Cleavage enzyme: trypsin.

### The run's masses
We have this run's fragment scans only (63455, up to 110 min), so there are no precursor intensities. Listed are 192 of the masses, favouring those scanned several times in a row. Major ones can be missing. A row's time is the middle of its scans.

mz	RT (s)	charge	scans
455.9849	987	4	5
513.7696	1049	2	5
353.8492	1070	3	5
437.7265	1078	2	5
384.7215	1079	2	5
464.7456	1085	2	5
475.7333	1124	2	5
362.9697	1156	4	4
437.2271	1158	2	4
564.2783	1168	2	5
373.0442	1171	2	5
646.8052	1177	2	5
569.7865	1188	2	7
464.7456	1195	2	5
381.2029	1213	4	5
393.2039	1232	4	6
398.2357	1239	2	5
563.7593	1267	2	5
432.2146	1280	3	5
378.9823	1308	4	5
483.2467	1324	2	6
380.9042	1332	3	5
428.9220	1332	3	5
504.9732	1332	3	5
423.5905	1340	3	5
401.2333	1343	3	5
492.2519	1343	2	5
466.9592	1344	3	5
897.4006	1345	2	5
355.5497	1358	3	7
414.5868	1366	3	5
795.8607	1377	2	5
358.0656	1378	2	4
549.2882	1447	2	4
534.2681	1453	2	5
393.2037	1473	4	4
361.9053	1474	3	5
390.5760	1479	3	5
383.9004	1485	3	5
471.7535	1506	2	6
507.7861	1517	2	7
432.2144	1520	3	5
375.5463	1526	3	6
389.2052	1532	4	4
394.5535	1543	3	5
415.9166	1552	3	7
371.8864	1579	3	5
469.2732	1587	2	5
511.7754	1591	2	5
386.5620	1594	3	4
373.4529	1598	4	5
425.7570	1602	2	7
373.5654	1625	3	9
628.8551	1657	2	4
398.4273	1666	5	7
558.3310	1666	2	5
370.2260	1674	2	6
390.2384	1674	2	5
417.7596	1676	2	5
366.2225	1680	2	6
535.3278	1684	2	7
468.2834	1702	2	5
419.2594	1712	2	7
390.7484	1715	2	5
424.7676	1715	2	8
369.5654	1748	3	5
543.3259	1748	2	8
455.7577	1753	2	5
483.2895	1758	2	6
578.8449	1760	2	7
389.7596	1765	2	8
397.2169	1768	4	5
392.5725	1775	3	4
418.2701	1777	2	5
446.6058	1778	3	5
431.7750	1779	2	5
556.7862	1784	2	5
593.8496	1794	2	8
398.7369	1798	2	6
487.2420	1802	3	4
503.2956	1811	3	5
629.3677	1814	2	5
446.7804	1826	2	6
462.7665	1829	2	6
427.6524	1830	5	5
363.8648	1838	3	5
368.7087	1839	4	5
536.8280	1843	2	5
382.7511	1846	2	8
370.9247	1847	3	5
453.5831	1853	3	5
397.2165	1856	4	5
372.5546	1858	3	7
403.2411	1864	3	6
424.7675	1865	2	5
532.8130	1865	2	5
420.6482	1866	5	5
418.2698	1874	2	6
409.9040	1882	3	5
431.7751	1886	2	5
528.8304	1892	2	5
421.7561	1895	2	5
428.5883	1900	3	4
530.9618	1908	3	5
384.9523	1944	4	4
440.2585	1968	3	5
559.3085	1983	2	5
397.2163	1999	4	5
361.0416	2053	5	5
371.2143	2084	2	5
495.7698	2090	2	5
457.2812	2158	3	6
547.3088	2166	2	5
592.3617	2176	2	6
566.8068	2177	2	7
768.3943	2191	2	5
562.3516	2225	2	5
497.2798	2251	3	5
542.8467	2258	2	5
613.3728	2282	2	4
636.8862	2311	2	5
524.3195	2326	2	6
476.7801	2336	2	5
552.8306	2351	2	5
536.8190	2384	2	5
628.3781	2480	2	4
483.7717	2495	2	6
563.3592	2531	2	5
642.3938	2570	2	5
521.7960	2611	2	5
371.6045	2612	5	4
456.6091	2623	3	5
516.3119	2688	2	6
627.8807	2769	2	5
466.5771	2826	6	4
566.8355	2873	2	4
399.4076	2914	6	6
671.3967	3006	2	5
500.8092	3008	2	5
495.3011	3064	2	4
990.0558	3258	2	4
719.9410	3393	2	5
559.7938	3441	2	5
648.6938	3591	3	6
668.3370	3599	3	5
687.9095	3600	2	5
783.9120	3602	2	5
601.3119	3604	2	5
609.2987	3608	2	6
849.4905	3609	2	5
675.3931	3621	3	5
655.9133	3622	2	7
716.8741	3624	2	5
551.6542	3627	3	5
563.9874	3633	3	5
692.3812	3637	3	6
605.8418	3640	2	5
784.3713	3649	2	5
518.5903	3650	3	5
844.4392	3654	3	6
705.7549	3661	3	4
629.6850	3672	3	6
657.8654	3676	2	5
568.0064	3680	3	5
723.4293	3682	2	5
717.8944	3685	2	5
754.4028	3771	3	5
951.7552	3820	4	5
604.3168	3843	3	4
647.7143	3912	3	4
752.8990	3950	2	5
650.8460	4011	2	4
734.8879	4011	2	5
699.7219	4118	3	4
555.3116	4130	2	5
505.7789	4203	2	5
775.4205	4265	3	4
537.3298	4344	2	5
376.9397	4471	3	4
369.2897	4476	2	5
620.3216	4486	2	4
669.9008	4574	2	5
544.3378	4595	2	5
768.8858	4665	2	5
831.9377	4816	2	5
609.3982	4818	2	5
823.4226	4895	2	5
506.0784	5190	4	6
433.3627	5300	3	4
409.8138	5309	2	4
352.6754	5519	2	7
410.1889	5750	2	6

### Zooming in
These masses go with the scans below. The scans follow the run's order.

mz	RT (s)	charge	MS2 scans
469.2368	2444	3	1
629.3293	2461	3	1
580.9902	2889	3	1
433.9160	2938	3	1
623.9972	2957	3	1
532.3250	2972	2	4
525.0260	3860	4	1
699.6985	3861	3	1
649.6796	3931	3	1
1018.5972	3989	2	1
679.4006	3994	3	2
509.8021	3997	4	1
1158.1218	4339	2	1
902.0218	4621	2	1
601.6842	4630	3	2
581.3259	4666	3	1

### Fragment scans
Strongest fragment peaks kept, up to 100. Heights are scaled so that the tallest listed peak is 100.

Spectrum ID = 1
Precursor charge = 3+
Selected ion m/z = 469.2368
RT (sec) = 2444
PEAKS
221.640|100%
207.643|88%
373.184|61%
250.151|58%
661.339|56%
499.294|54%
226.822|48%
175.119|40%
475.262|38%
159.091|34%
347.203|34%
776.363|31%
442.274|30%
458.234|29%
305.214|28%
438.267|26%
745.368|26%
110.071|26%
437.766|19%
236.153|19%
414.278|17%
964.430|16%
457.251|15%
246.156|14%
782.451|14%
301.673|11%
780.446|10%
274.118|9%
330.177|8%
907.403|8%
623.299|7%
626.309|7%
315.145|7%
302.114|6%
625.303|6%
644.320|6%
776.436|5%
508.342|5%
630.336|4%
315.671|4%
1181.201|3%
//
What it could be:
#1 [+304.2071]-HGMDWQTAR | confident, 99%
Peak identities: 175.119 [y1] | 246.156 [y2] | 347.203 [y3] | 475.262 [y4] | 661.339 [y5] | 776.363 [y6] | 907.403 [y7] | 964.430 [y8] | 442.274 [b1] | 221.640 [b1++] | 499.294 [b2] | 250.151 [b2++] | 630.336 [b3] | 315.671 [b3++] | 745.368 [b4] | 373.184 [b4++] | 330.177 [y3-NH3] | 457.251 [y4-H2O] | 458.234 [y4-NH3] | 644.320 [y5-NH3] | 414.278 [a1] | 274.118 [internal DW-CO] | 302.114 [internal DW] | 315.145 [internal WQ] | 110.071 [imm H] | 159.091 [imm W] | 305.214 [intact tag]

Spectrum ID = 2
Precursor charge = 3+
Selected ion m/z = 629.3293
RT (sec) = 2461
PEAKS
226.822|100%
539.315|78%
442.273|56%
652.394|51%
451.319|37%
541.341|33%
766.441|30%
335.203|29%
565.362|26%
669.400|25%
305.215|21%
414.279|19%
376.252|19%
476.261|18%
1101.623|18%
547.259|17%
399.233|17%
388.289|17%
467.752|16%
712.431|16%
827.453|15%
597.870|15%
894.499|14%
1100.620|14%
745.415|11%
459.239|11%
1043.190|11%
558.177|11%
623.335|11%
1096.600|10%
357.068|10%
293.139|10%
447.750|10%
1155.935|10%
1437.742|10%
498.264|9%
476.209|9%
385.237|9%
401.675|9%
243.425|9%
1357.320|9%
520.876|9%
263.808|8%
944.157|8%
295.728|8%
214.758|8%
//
What it could be:
#1 [+304.2071]-HVQQM[+15.9949]DDFNK[+304.2071] | confident, 99%
Peak identities: 451.319 [y1] | 565.362 [y2] | 712.431 [y3] | 827.453 [y4] | 442.273 [b1] | 541.341 [b2] | 669.400 [b3] | 335.203 [b3++] | 399.233 [b4++] | 414.279 [a1] | 305.215 [intact tag]

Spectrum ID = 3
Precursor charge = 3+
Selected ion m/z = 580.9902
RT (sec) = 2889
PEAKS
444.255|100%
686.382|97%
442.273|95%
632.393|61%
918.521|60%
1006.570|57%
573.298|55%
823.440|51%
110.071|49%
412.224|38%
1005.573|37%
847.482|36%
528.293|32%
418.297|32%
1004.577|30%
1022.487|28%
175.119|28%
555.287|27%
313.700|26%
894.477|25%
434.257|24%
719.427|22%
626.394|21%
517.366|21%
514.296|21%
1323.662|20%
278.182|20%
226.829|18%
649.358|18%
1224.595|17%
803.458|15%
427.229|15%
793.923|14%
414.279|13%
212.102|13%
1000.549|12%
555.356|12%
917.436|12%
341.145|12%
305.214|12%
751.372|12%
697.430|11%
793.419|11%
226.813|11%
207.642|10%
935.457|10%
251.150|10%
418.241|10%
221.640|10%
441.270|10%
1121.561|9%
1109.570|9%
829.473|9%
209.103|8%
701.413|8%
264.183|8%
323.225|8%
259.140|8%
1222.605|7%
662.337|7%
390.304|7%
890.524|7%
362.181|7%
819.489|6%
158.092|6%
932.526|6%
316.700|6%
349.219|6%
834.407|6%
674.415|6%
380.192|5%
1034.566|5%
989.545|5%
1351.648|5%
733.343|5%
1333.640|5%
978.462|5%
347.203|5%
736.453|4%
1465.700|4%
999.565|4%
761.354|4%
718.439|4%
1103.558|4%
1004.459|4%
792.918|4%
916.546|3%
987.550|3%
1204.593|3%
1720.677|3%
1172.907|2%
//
What it could be:
#1 [+304.2071]-IVDSQAHLEPATR | confident, 99%
Peak identities: 175.119 [y1] | 347.203 [y3] | 444.255 [y4] | 573.298 [y5] | 686.382 [y6] | 823.440 [y7] | 412.224 [y7++] | 894.477 [y8] | 1109.570 [y10] | 555.287 [y10++] | 1224.595 [y11] | 1323.662 [y12] | 662.337 [y12++] | 418.297 [b1] | 517.366 [b2] | 632.393 [b3] | 719.427 [b4] | 847.482 [b5] | 918.521 [b6] | 528.293 [b7++] | 649.358 [b9++] | 158.092 [y1-NH3] | 259.140 [y2-NH3] | 427.229 [y4-NH3] | 701.413 [b4-H2O] | 829.473 [b5-H2O] | 390.304 [a1] | 819.489 [a5] | 890.524 [a6] | 209.103 [internal AH] | 251.150 [internal HL] | 362.181 [internal HLE-H2O] | 380.192 [internal HLE] | 110.071 [imm H] | 305.214 [intact tag]

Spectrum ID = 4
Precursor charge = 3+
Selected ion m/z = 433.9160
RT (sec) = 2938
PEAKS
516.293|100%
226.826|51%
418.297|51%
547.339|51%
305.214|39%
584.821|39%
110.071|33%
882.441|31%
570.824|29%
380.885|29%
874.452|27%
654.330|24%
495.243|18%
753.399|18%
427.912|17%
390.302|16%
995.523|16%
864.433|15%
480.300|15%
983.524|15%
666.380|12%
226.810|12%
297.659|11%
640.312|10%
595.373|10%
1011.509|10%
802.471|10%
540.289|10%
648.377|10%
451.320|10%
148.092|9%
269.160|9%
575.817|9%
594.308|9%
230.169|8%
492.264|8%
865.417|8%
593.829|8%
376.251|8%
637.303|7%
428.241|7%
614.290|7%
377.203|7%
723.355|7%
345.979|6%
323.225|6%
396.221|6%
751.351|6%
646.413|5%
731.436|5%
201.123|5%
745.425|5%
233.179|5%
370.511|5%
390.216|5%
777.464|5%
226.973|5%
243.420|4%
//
What it could be:
#1 [+304.2071]-LEVNRDHL | confident, 99%
Peak identities: 269.160 [y2] | 540.289 [y4] | 654.330 [y5] | 753.399 [y6] | 377.203 [y6++] | 882.441 [y7] | 418.297 [b1] | 547.339 [b2] | 646.413 [b3] | 516.293 [b6++] | 584.821 [b7++] | 637.303 [y5-NH3] | 864.433 [y7-H2O] | 865.417 [y7-NH3] | 575.817 [b7-H2O++] | 390.302 [a1] | 427.912 [prec-H2O+++] | 428.241 [prec-NH3+++] | 110.071 [imm H] | 305.214 [intact tag]

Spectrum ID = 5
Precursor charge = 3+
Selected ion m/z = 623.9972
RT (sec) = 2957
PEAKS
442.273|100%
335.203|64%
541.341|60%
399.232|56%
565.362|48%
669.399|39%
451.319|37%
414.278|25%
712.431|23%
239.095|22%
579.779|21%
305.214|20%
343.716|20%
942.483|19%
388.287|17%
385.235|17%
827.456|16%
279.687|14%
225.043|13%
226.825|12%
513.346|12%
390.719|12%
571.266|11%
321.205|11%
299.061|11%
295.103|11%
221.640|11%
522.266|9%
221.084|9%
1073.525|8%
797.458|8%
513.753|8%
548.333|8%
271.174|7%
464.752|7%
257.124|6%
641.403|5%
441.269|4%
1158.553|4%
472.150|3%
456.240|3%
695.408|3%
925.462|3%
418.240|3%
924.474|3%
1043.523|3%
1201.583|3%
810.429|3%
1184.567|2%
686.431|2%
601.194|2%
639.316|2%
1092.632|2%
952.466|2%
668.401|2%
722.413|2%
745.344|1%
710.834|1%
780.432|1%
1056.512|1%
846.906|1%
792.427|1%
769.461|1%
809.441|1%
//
Against scan 2, the neutral mass is about 16.00 Da lighter. Shared peaks include that scan's b2, b3, b3++, b4++, y1, y2, y3 and y4.
What it could be:
#1 [+304.2071]-HVQQMDDFNK[+304.2071] | confident, 99%
Peak identities: 451.319 [y1] | 565.362 [y2] | 712.431 [y3] | 827.456 [y4] | 942.483 [y5] | 1073.525 [y6] | 1201.583 [y7] | 442.273 [b1] | 221.640 [b1++] | 541.341 [b2] | 271.174 [b2++] | 669.399 [b3] | 335.203 [b3++] | 797.458 [b4] | 399.232 [b4++] | 464.752 [b5++] | 1043.523 [b6] | 522.266 [b6++] | 1158.553 [b7] | 579.779 [b7++] | 548.333 [y2-NH3] | 695.408 [y3-NH3] | 809.441 [y4-H2O] | 810.429 [y4-NH3] | 924.474 [y5-H2O] | 925.462 [y5-NH3] | 780.432 [b4-NH3] | 390.719 [b4-NH3++] | 456.240 [b5-NH3++] | 513.753 [b6-NH3++] | 571.266 [b7-NH3++] | 414.278 [a1] | 513.346 [a2] | 641.403 [a3] | 769.461 [a4] | 257.124 [internal QQ] | 305.214 [intact tag]

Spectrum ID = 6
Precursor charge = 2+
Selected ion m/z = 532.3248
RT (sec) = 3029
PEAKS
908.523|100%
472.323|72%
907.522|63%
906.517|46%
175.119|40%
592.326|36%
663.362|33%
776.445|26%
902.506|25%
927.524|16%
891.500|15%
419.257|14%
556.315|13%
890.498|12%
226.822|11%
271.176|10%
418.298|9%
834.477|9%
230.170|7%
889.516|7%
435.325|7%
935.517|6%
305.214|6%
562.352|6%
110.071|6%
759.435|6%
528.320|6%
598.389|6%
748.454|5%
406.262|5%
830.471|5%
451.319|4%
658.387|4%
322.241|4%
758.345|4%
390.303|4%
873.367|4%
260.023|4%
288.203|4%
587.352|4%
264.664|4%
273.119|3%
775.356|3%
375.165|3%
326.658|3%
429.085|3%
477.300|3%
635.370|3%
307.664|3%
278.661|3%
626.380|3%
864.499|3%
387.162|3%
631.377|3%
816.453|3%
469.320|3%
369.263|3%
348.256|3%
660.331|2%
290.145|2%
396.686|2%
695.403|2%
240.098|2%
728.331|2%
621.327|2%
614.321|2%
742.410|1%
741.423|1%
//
What it could be:
#1 [+304.2071]-TADAILR | confident, 99%
Peak identities: 175.119 [y1] | 288.203 [y2] | 472.323 [y4] | 587.352 [y5] | 658.387 [y6] | 406.262 [b1] | 477.300 [b2] | 592.326 [b3] | 663.362 [b4] | 776.445 [b5] | 271.176 [y2-NH3] | 635.370 [a4] | 748.454 [a5] | 305.214 [intact tag]
Likely co-fragmented peptide: [+304.2071]-NHIPAQTLIER (3+), giving 556.315 [b2] | 631.377 [y5] | 759.435 [y6] | 830.471 [y7] | 927.524 [y8]

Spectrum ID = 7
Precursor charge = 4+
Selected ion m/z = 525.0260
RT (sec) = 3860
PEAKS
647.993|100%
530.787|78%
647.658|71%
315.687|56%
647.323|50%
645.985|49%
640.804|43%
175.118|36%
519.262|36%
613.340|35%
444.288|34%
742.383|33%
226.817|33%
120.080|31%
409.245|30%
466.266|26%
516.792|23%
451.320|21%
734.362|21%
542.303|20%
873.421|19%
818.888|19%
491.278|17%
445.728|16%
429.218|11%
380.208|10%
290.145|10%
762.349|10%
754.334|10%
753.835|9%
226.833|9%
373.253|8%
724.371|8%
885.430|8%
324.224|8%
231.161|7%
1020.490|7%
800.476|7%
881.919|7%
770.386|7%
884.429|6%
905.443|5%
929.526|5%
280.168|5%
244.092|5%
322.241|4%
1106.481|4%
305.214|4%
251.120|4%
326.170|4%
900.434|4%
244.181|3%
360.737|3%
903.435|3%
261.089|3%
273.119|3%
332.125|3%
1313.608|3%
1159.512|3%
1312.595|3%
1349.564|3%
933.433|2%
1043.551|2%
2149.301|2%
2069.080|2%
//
What it could be:
#1 [+304.2071]-RLQDNEFMEALRDR | confident, 99%
Peak identities: 175.118 [y1] | 290.145 [y2] | 280.168 [y4++] | 315.687 [y5++] | 380.208 [y6++] | 445.728 [y7++] | 519.262 [y8++] | 640.804 [y10++] | 762.349 [y12++] | 818.888 [y13++] | 231.161 [b1++] | 409.245 [b4++] | 466.266 [b5++] | 530.787 [b6++] | 734.362 [b9++] | 273.119 [y2-NH3] | 429.218 [y3-NH3] | 542.303 [y4-NH3] | 613.340 [y5-NH3] | 742.383 [y6-NH3] | 873.421 [y7-NH3] | 1020.490 [y8-NH3] | 753.835 [y12-NH3++] | 244.092 [internal QD] | 261.089 [internal ME] | 332.125 [internal MEA] | 120.080 [imm F] | 305.214 [intact tag] | 754.334 [y12-NH3++ isotope]

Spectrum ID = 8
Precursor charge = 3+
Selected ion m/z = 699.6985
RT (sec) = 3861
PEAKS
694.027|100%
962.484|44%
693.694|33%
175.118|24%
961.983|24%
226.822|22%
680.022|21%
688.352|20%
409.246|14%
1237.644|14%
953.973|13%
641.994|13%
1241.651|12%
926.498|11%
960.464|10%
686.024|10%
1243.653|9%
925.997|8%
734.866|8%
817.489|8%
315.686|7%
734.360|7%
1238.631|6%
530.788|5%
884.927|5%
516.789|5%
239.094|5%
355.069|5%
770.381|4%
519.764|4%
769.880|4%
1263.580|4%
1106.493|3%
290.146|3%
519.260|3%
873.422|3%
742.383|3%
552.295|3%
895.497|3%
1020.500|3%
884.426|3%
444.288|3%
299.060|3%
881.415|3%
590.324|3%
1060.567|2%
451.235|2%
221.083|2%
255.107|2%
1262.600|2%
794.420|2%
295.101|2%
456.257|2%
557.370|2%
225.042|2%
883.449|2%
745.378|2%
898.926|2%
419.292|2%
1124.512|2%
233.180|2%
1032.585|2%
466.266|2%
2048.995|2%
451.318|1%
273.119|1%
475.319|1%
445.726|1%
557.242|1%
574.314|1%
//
The same neutral mass as scan 7, at another charge and at about the same time. Recurring here: that scan's b5++, b6++, b9++, y1, y2, y5++, y7++ and y8++.
What it could be:
#1 [+304.2071]-RLQDNEFMEALRDR | confident, 99%
Peak identities: 175.118 [y1] | 290.146 [y2] | 315.686 [y5++] | 445.726 [y7++] | 519.260 [y8++] | 817.489 [b4] | 409.246 [b4++] | 466.266 [b5++] | 1060.567 [b6] | 530.788 [b6++] | 734.360 [b9++] | 769.880 [b10++] | 961.983 [b13++] | 273.119 [y2-NH3] | 742.383 [y6-NH3] | 873.422 [y7-NH3] | 1020.500 [y8-NH3] | 1262.600 [y10-H2O] | 1263.580 [y10-NH3] | 557.370 [b2-NH3] | 693.694 [prec-H2O+++] | 694.027 [prec-NH3+++] | 456.257 [internal ALRD] | 519.764 [y8++ isotope] | 734.866 [b9++ isotope] | 770.381 [b10++ isotope] | 962.484 [b13++ isotope]

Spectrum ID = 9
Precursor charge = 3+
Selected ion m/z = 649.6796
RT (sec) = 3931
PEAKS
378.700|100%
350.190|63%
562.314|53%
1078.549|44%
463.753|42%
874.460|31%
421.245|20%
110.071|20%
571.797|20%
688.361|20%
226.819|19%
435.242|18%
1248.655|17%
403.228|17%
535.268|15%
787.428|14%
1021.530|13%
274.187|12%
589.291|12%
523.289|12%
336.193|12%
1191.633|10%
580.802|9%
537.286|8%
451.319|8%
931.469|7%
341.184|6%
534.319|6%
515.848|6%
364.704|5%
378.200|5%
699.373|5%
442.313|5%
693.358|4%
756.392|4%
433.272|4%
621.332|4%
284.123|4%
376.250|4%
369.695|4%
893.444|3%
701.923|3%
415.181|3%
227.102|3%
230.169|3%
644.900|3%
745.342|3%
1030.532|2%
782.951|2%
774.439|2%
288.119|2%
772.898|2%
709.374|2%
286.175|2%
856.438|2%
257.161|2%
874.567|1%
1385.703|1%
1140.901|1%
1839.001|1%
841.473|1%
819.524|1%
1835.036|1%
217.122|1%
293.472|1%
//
What it could be:
#1 [+304.2071]-AGEHGLGFSVVADEVR | confident, 99%
Peak identities: 274.187 [y2] | 403.228 [y3] | 589.291 [y5] | 688.361 [y6] | 787.428 [y7] | 874.460 [y8] | 1021.530 [y9] | 1078.549 [y10] | 1191.633 [y11] | 1248.655 [y12] | 1385.703 [y13] | 693.358 [y13++] | 376.250 [b1] | 433.272 [b2] | 562.314 [b3] | 699.373 [b4] | 350.190 [b4++] | 756.392 [b5] | 378.700 [b5++] | 435.242 [b6++] | 463.753 [b7++] | 537.286 [b8++] | 580.802 [b9++] | 772.898 [b13++] | 257.161 [y2-NH3] | 341.184 [b4-H2O++] | 369.695 [b5-H2O++] | 571.797 [b9-H2O++] | 621.332 [b10-H2O++] | 534.319 [a3] | 286.175 [internal SVV] | 415.181 [internal VADE] | 110.071 [imm H]

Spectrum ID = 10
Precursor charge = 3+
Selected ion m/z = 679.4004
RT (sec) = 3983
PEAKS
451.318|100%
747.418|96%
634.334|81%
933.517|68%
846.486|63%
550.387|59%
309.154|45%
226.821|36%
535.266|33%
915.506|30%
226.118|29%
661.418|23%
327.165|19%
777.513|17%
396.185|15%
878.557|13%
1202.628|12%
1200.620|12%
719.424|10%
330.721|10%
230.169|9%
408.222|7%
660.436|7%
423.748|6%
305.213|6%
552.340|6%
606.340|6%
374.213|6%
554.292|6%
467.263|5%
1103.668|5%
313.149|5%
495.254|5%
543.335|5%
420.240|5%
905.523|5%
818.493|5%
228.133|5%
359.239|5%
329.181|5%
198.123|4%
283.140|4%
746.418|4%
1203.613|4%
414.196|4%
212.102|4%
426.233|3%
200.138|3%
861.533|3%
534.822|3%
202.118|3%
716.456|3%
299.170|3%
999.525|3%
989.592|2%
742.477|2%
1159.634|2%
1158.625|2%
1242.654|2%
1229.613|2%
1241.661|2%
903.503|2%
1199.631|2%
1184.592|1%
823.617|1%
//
What it could be:
#1 [+304.2071]-DDVIVSPQTVQVK[+304.2071] | confident, 99%
Peak identities: 451.318 [y1] | 550.387 [y2] | 777.513 [y4] | 878.557 [y5] | 1103.668 [y7] | 552.340 [y7++] | 420.240 [b1] | 535.266 [b2] | 634.334 [b3] | 747.418 [b4] | 846.486 [b5] | 933.517 [b6] | 1158.625 [b8] | 660.436 [y3-H2O] | 661.418 [y3-NH3] | 861.533 [y5-NH3] | 989.592 [y6-NH3] | 543.335 [y7-H2O++] | 915.506 [b6-H2O] | 1241.661 [b9-H2O] | 1242.654 [b9-NH3] | 606.340 [a3] | 719.424 [a4] | 818.493 [a5] | 905.523 [a6] | 198.123 [internal PQ-CO] | 200.138 [internal VQ-CO] | 226.118 [internal PQ] | 228.133 [internal VQ] | 309.154 [internal PQT-H2O] | 313.149 [internal SPQ] | 327.165 [internal PQT] | 329.181 [internal QTV] | 414.196 [internal SPQT] | 426.233 [internal PQTV] | 554.292 [internal PQTVQ] | 305.213 [intact tag] | 1159.634 [b8 isotope]

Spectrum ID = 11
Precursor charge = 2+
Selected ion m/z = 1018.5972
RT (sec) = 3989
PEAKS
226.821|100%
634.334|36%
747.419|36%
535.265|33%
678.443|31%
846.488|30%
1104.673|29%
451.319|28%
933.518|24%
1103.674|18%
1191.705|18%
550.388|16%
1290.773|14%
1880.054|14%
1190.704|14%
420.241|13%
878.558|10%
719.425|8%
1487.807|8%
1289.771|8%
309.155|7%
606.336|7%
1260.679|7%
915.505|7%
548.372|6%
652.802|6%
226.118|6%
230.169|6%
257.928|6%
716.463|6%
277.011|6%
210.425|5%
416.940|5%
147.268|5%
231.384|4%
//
Same neutral mass as scan 10, at another charge and at about the same time. Recurring here: that scan's b3, b4, b5, b6, y1, y2, y5 and y7.
What it could be:
#1 [+304.2071]-DDVIVSPQTVQVK[+304.2071] | confident, 99%
Peak identities: 451.319 [y1] | 550.388 [y2] | 678.443 [y3] | 878.558 [y5] | 1103.674 [y7] | 1190.704 [y8] | 1289.771 [y9] | 420.241 [b1] | 535.265 [b2] | 634.334 [b3] | 747.419 [b4] | 846.488 [b5] | 933.518 [b6] | 915.505 [b6-H2O] | 606.336 [a3] | 719.425 [a4] | 226.118 [internal PQ] | 1191.705 [y8 isotope]

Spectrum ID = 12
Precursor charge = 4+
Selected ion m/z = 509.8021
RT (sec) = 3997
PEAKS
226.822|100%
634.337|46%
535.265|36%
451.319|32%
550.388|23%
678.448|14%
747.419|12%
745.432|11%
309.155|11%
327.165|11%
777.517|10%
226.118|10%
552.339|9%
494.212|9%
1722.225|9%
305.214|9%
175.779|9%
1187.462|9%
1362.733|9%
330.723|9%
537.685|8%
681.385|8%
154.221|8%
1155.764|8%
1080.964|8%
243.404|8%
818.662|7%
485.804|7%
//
The same neutral mass as scan 10, in a different charge state and at about the same time. The peaks in common include that scan's b2, b3, b4, y1, y2, y4 and y7++.
What it could be:
#1 [+304.2071]-DDVIVSPQTVQVK[+304.2071] | confident, 99%
Peak identities: 451.319 [y1] | 550.388 [y2] | 678.448 [y3] | 777.517 [y4] | 552.339 [y7++] | 535.265 [b2] | 634.337 [b3] | 747.419 [b4] | 226.118 [internal PQ] | 309.155 [internal PQT-H2O] | 327.165 [internal PQT] | 305.214 [intact tag]

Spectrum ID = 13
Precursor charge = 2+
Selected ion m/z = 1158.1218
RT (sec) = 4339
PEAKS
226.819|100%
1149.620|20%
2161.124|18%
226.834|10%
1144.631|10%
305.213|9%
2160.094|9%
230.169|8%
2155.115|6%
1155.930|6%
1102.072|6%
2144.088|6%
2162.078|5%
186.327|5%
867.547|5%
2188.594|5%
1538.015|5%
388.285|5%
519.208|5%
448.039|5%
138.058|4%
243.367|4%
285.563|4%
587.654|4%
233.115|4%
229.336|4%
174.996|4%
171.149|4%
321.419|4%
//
What it could be: unassigned

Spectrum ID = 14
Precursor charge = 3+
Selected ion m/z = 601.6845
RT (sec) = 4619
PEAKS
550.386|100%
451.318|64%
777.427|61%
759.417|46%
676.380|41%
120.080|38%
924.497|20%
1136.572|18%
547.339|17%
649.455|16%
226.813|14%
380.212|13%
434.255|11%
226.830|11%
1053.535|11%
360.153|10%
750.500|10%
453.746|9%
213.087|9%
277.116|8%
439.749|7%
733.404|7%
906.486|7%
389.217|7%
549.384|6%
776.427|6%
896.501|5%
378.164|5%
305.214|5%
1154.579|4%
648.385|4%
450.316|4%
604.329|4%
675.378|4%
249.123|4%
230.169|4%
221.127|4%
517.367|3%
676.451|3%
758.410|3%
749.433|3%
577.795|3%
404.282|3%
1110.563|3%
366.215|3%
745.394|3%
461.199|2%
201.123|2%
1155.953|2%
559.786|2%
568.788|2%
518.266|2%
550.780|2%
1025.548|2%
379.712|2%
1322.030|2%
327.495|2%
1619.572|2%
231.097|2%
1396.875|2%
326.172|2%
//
What it could be:
#1 [+304.2071]-ELETFETVVK[+304.2071] | confident, 99%
Peak identities: 451.318 [y1] | 550.386 [y2] | 649.455 [y3] | 750.500 [y4] | 434.255 [b1] | 547.339 [b2] | 676.380 [b3] | 777.427 [b4] | 924.497 [b5] | 1053.535 [b6] | 1154.579 [b7] | 759.417 [b4-H2O] | 906.486 [b5-H2O] | 1136.572 [b7-H2O] | 648.385 [a3] | 749.433 [a4] | 896.501 [a5] | 1025.548 [a6] | 201.123 [internal TV] | 213.087 [internal ET-H2O] | 221.127 [internal TF-CO] | 231.097 [internal ET] | 249.123 [internal TF] | 277.116 [internal FE] | 360.153 [internal ETF-H2O] | 378.164 [internal ETF] | 120.080 [imm F] | 305.214 [intact tag]

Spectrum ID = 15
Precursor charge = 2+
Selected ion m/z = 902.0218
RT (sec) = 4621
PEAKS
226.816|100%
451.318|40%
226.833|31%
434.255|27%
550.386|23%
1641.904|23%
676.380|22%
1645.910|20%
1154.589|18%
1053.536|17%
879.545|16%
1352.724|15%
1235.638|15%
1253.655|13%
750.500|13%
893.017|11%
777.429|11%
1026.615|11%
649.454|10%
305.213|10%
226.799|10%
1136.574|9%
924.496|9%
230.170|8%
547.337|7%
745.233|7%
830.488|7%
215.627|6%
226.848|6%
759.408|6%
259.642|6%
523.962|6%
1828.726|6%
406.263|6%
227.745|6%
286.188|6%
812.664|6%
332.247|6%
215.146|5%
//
Same neutral mass as scan 14, in a different charge state and at about the same time. Recurring here: scan 14's b4, b5, b6, b7, y1, y2, y3 and y4.
What it could be:
#1 [+304.2071]-ELETFETVVK[+304.2071] | confident, 99%
Peak identities: 451.318 [y1] | 550.386 [y2] | 649.454 [y3] | 750.500 [y4] | 879.545 [y5] | 1026.615 [y6] | 434.255 [b1] | 547.337 [b2] | 676.380 [b3] | 777.429 [b4] | 924.496 [b5] | 1053.536 [b6] | 1154.589 [b7] | 1253.655 [b8] | 1352.724 [b9] | 1136.574 [b7-H2O] | 1235.638 [b8-H2O] | 406.263 [a1] | 893.017 [prec-H2O++] | 305.213 [intact tag]

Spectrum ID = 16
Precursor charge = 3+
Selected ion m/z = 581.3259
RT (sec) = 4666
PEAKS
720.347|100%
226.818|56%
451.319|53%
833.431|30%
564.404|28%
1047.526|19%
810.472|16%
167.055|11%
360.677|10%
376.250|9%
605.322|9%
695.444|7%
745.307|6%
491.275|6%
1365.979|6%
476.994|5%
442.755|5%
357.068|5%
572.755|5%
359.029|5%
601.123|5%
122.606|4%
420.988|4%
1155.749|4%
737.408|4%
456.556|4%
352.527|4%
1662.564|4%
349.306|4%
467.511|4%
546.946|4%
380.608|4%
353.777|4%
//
What it could be:
#1 [+304.2071]-ADNDLVDMIK[+304.2071] | confident, 99%
Peak identities: 451.319 [y1] | 564.404 [y2] | 695.444 [y3] | 810.472 [y4] | 376.250 [b1] | 491.275 [b2] | 605.322 [b3] | 720.347 [b4] | 833.431 [b5] | 1047.526 [b7]

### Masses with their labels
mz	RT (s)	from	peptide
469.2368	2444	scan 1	[+304.2071]-HGMDWQTAR
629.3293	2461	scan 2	[+304.2071]-HVQQM[+15.9949]DDFNK[+304.2071]
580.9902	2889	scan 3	[+304.2071]-IVDSQAHLEPATR
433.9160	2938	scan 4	[+304.2071]-LEVNRDHL
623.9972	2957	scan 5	[+304.2071]-HVQQMDDFNK[+304.2071]
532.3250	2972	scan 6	[+304.2071]-TADAILR
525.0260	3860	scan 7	[+304.2071]-RLQDNEFMEALRDR
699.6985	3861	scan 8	[+304.2071]-RLQDNEFMEALRDR
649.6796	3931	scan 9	[+304.2071]-AGEHGLGFSVVADEVR
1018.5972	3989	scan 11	[+304.2071]-DDVIVSPQTVQVK[+304.2071]
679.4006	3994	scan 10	[+304.2071]-DDVIVSPQTVQVK[+304.2071]
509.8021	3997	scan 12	[+304.2071]-DDVIVSPQTVQVK[+304.2071]
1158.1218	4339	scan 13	unlabelled
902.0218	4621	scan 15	[+304.2071]-ELETFETVVK[+304.2071]
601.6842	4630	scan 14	[+304.2071]-ELETFETVVK[+304.2071]
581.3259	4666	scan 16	[+304.2071]-ADNDLVDMIK[+304.2071]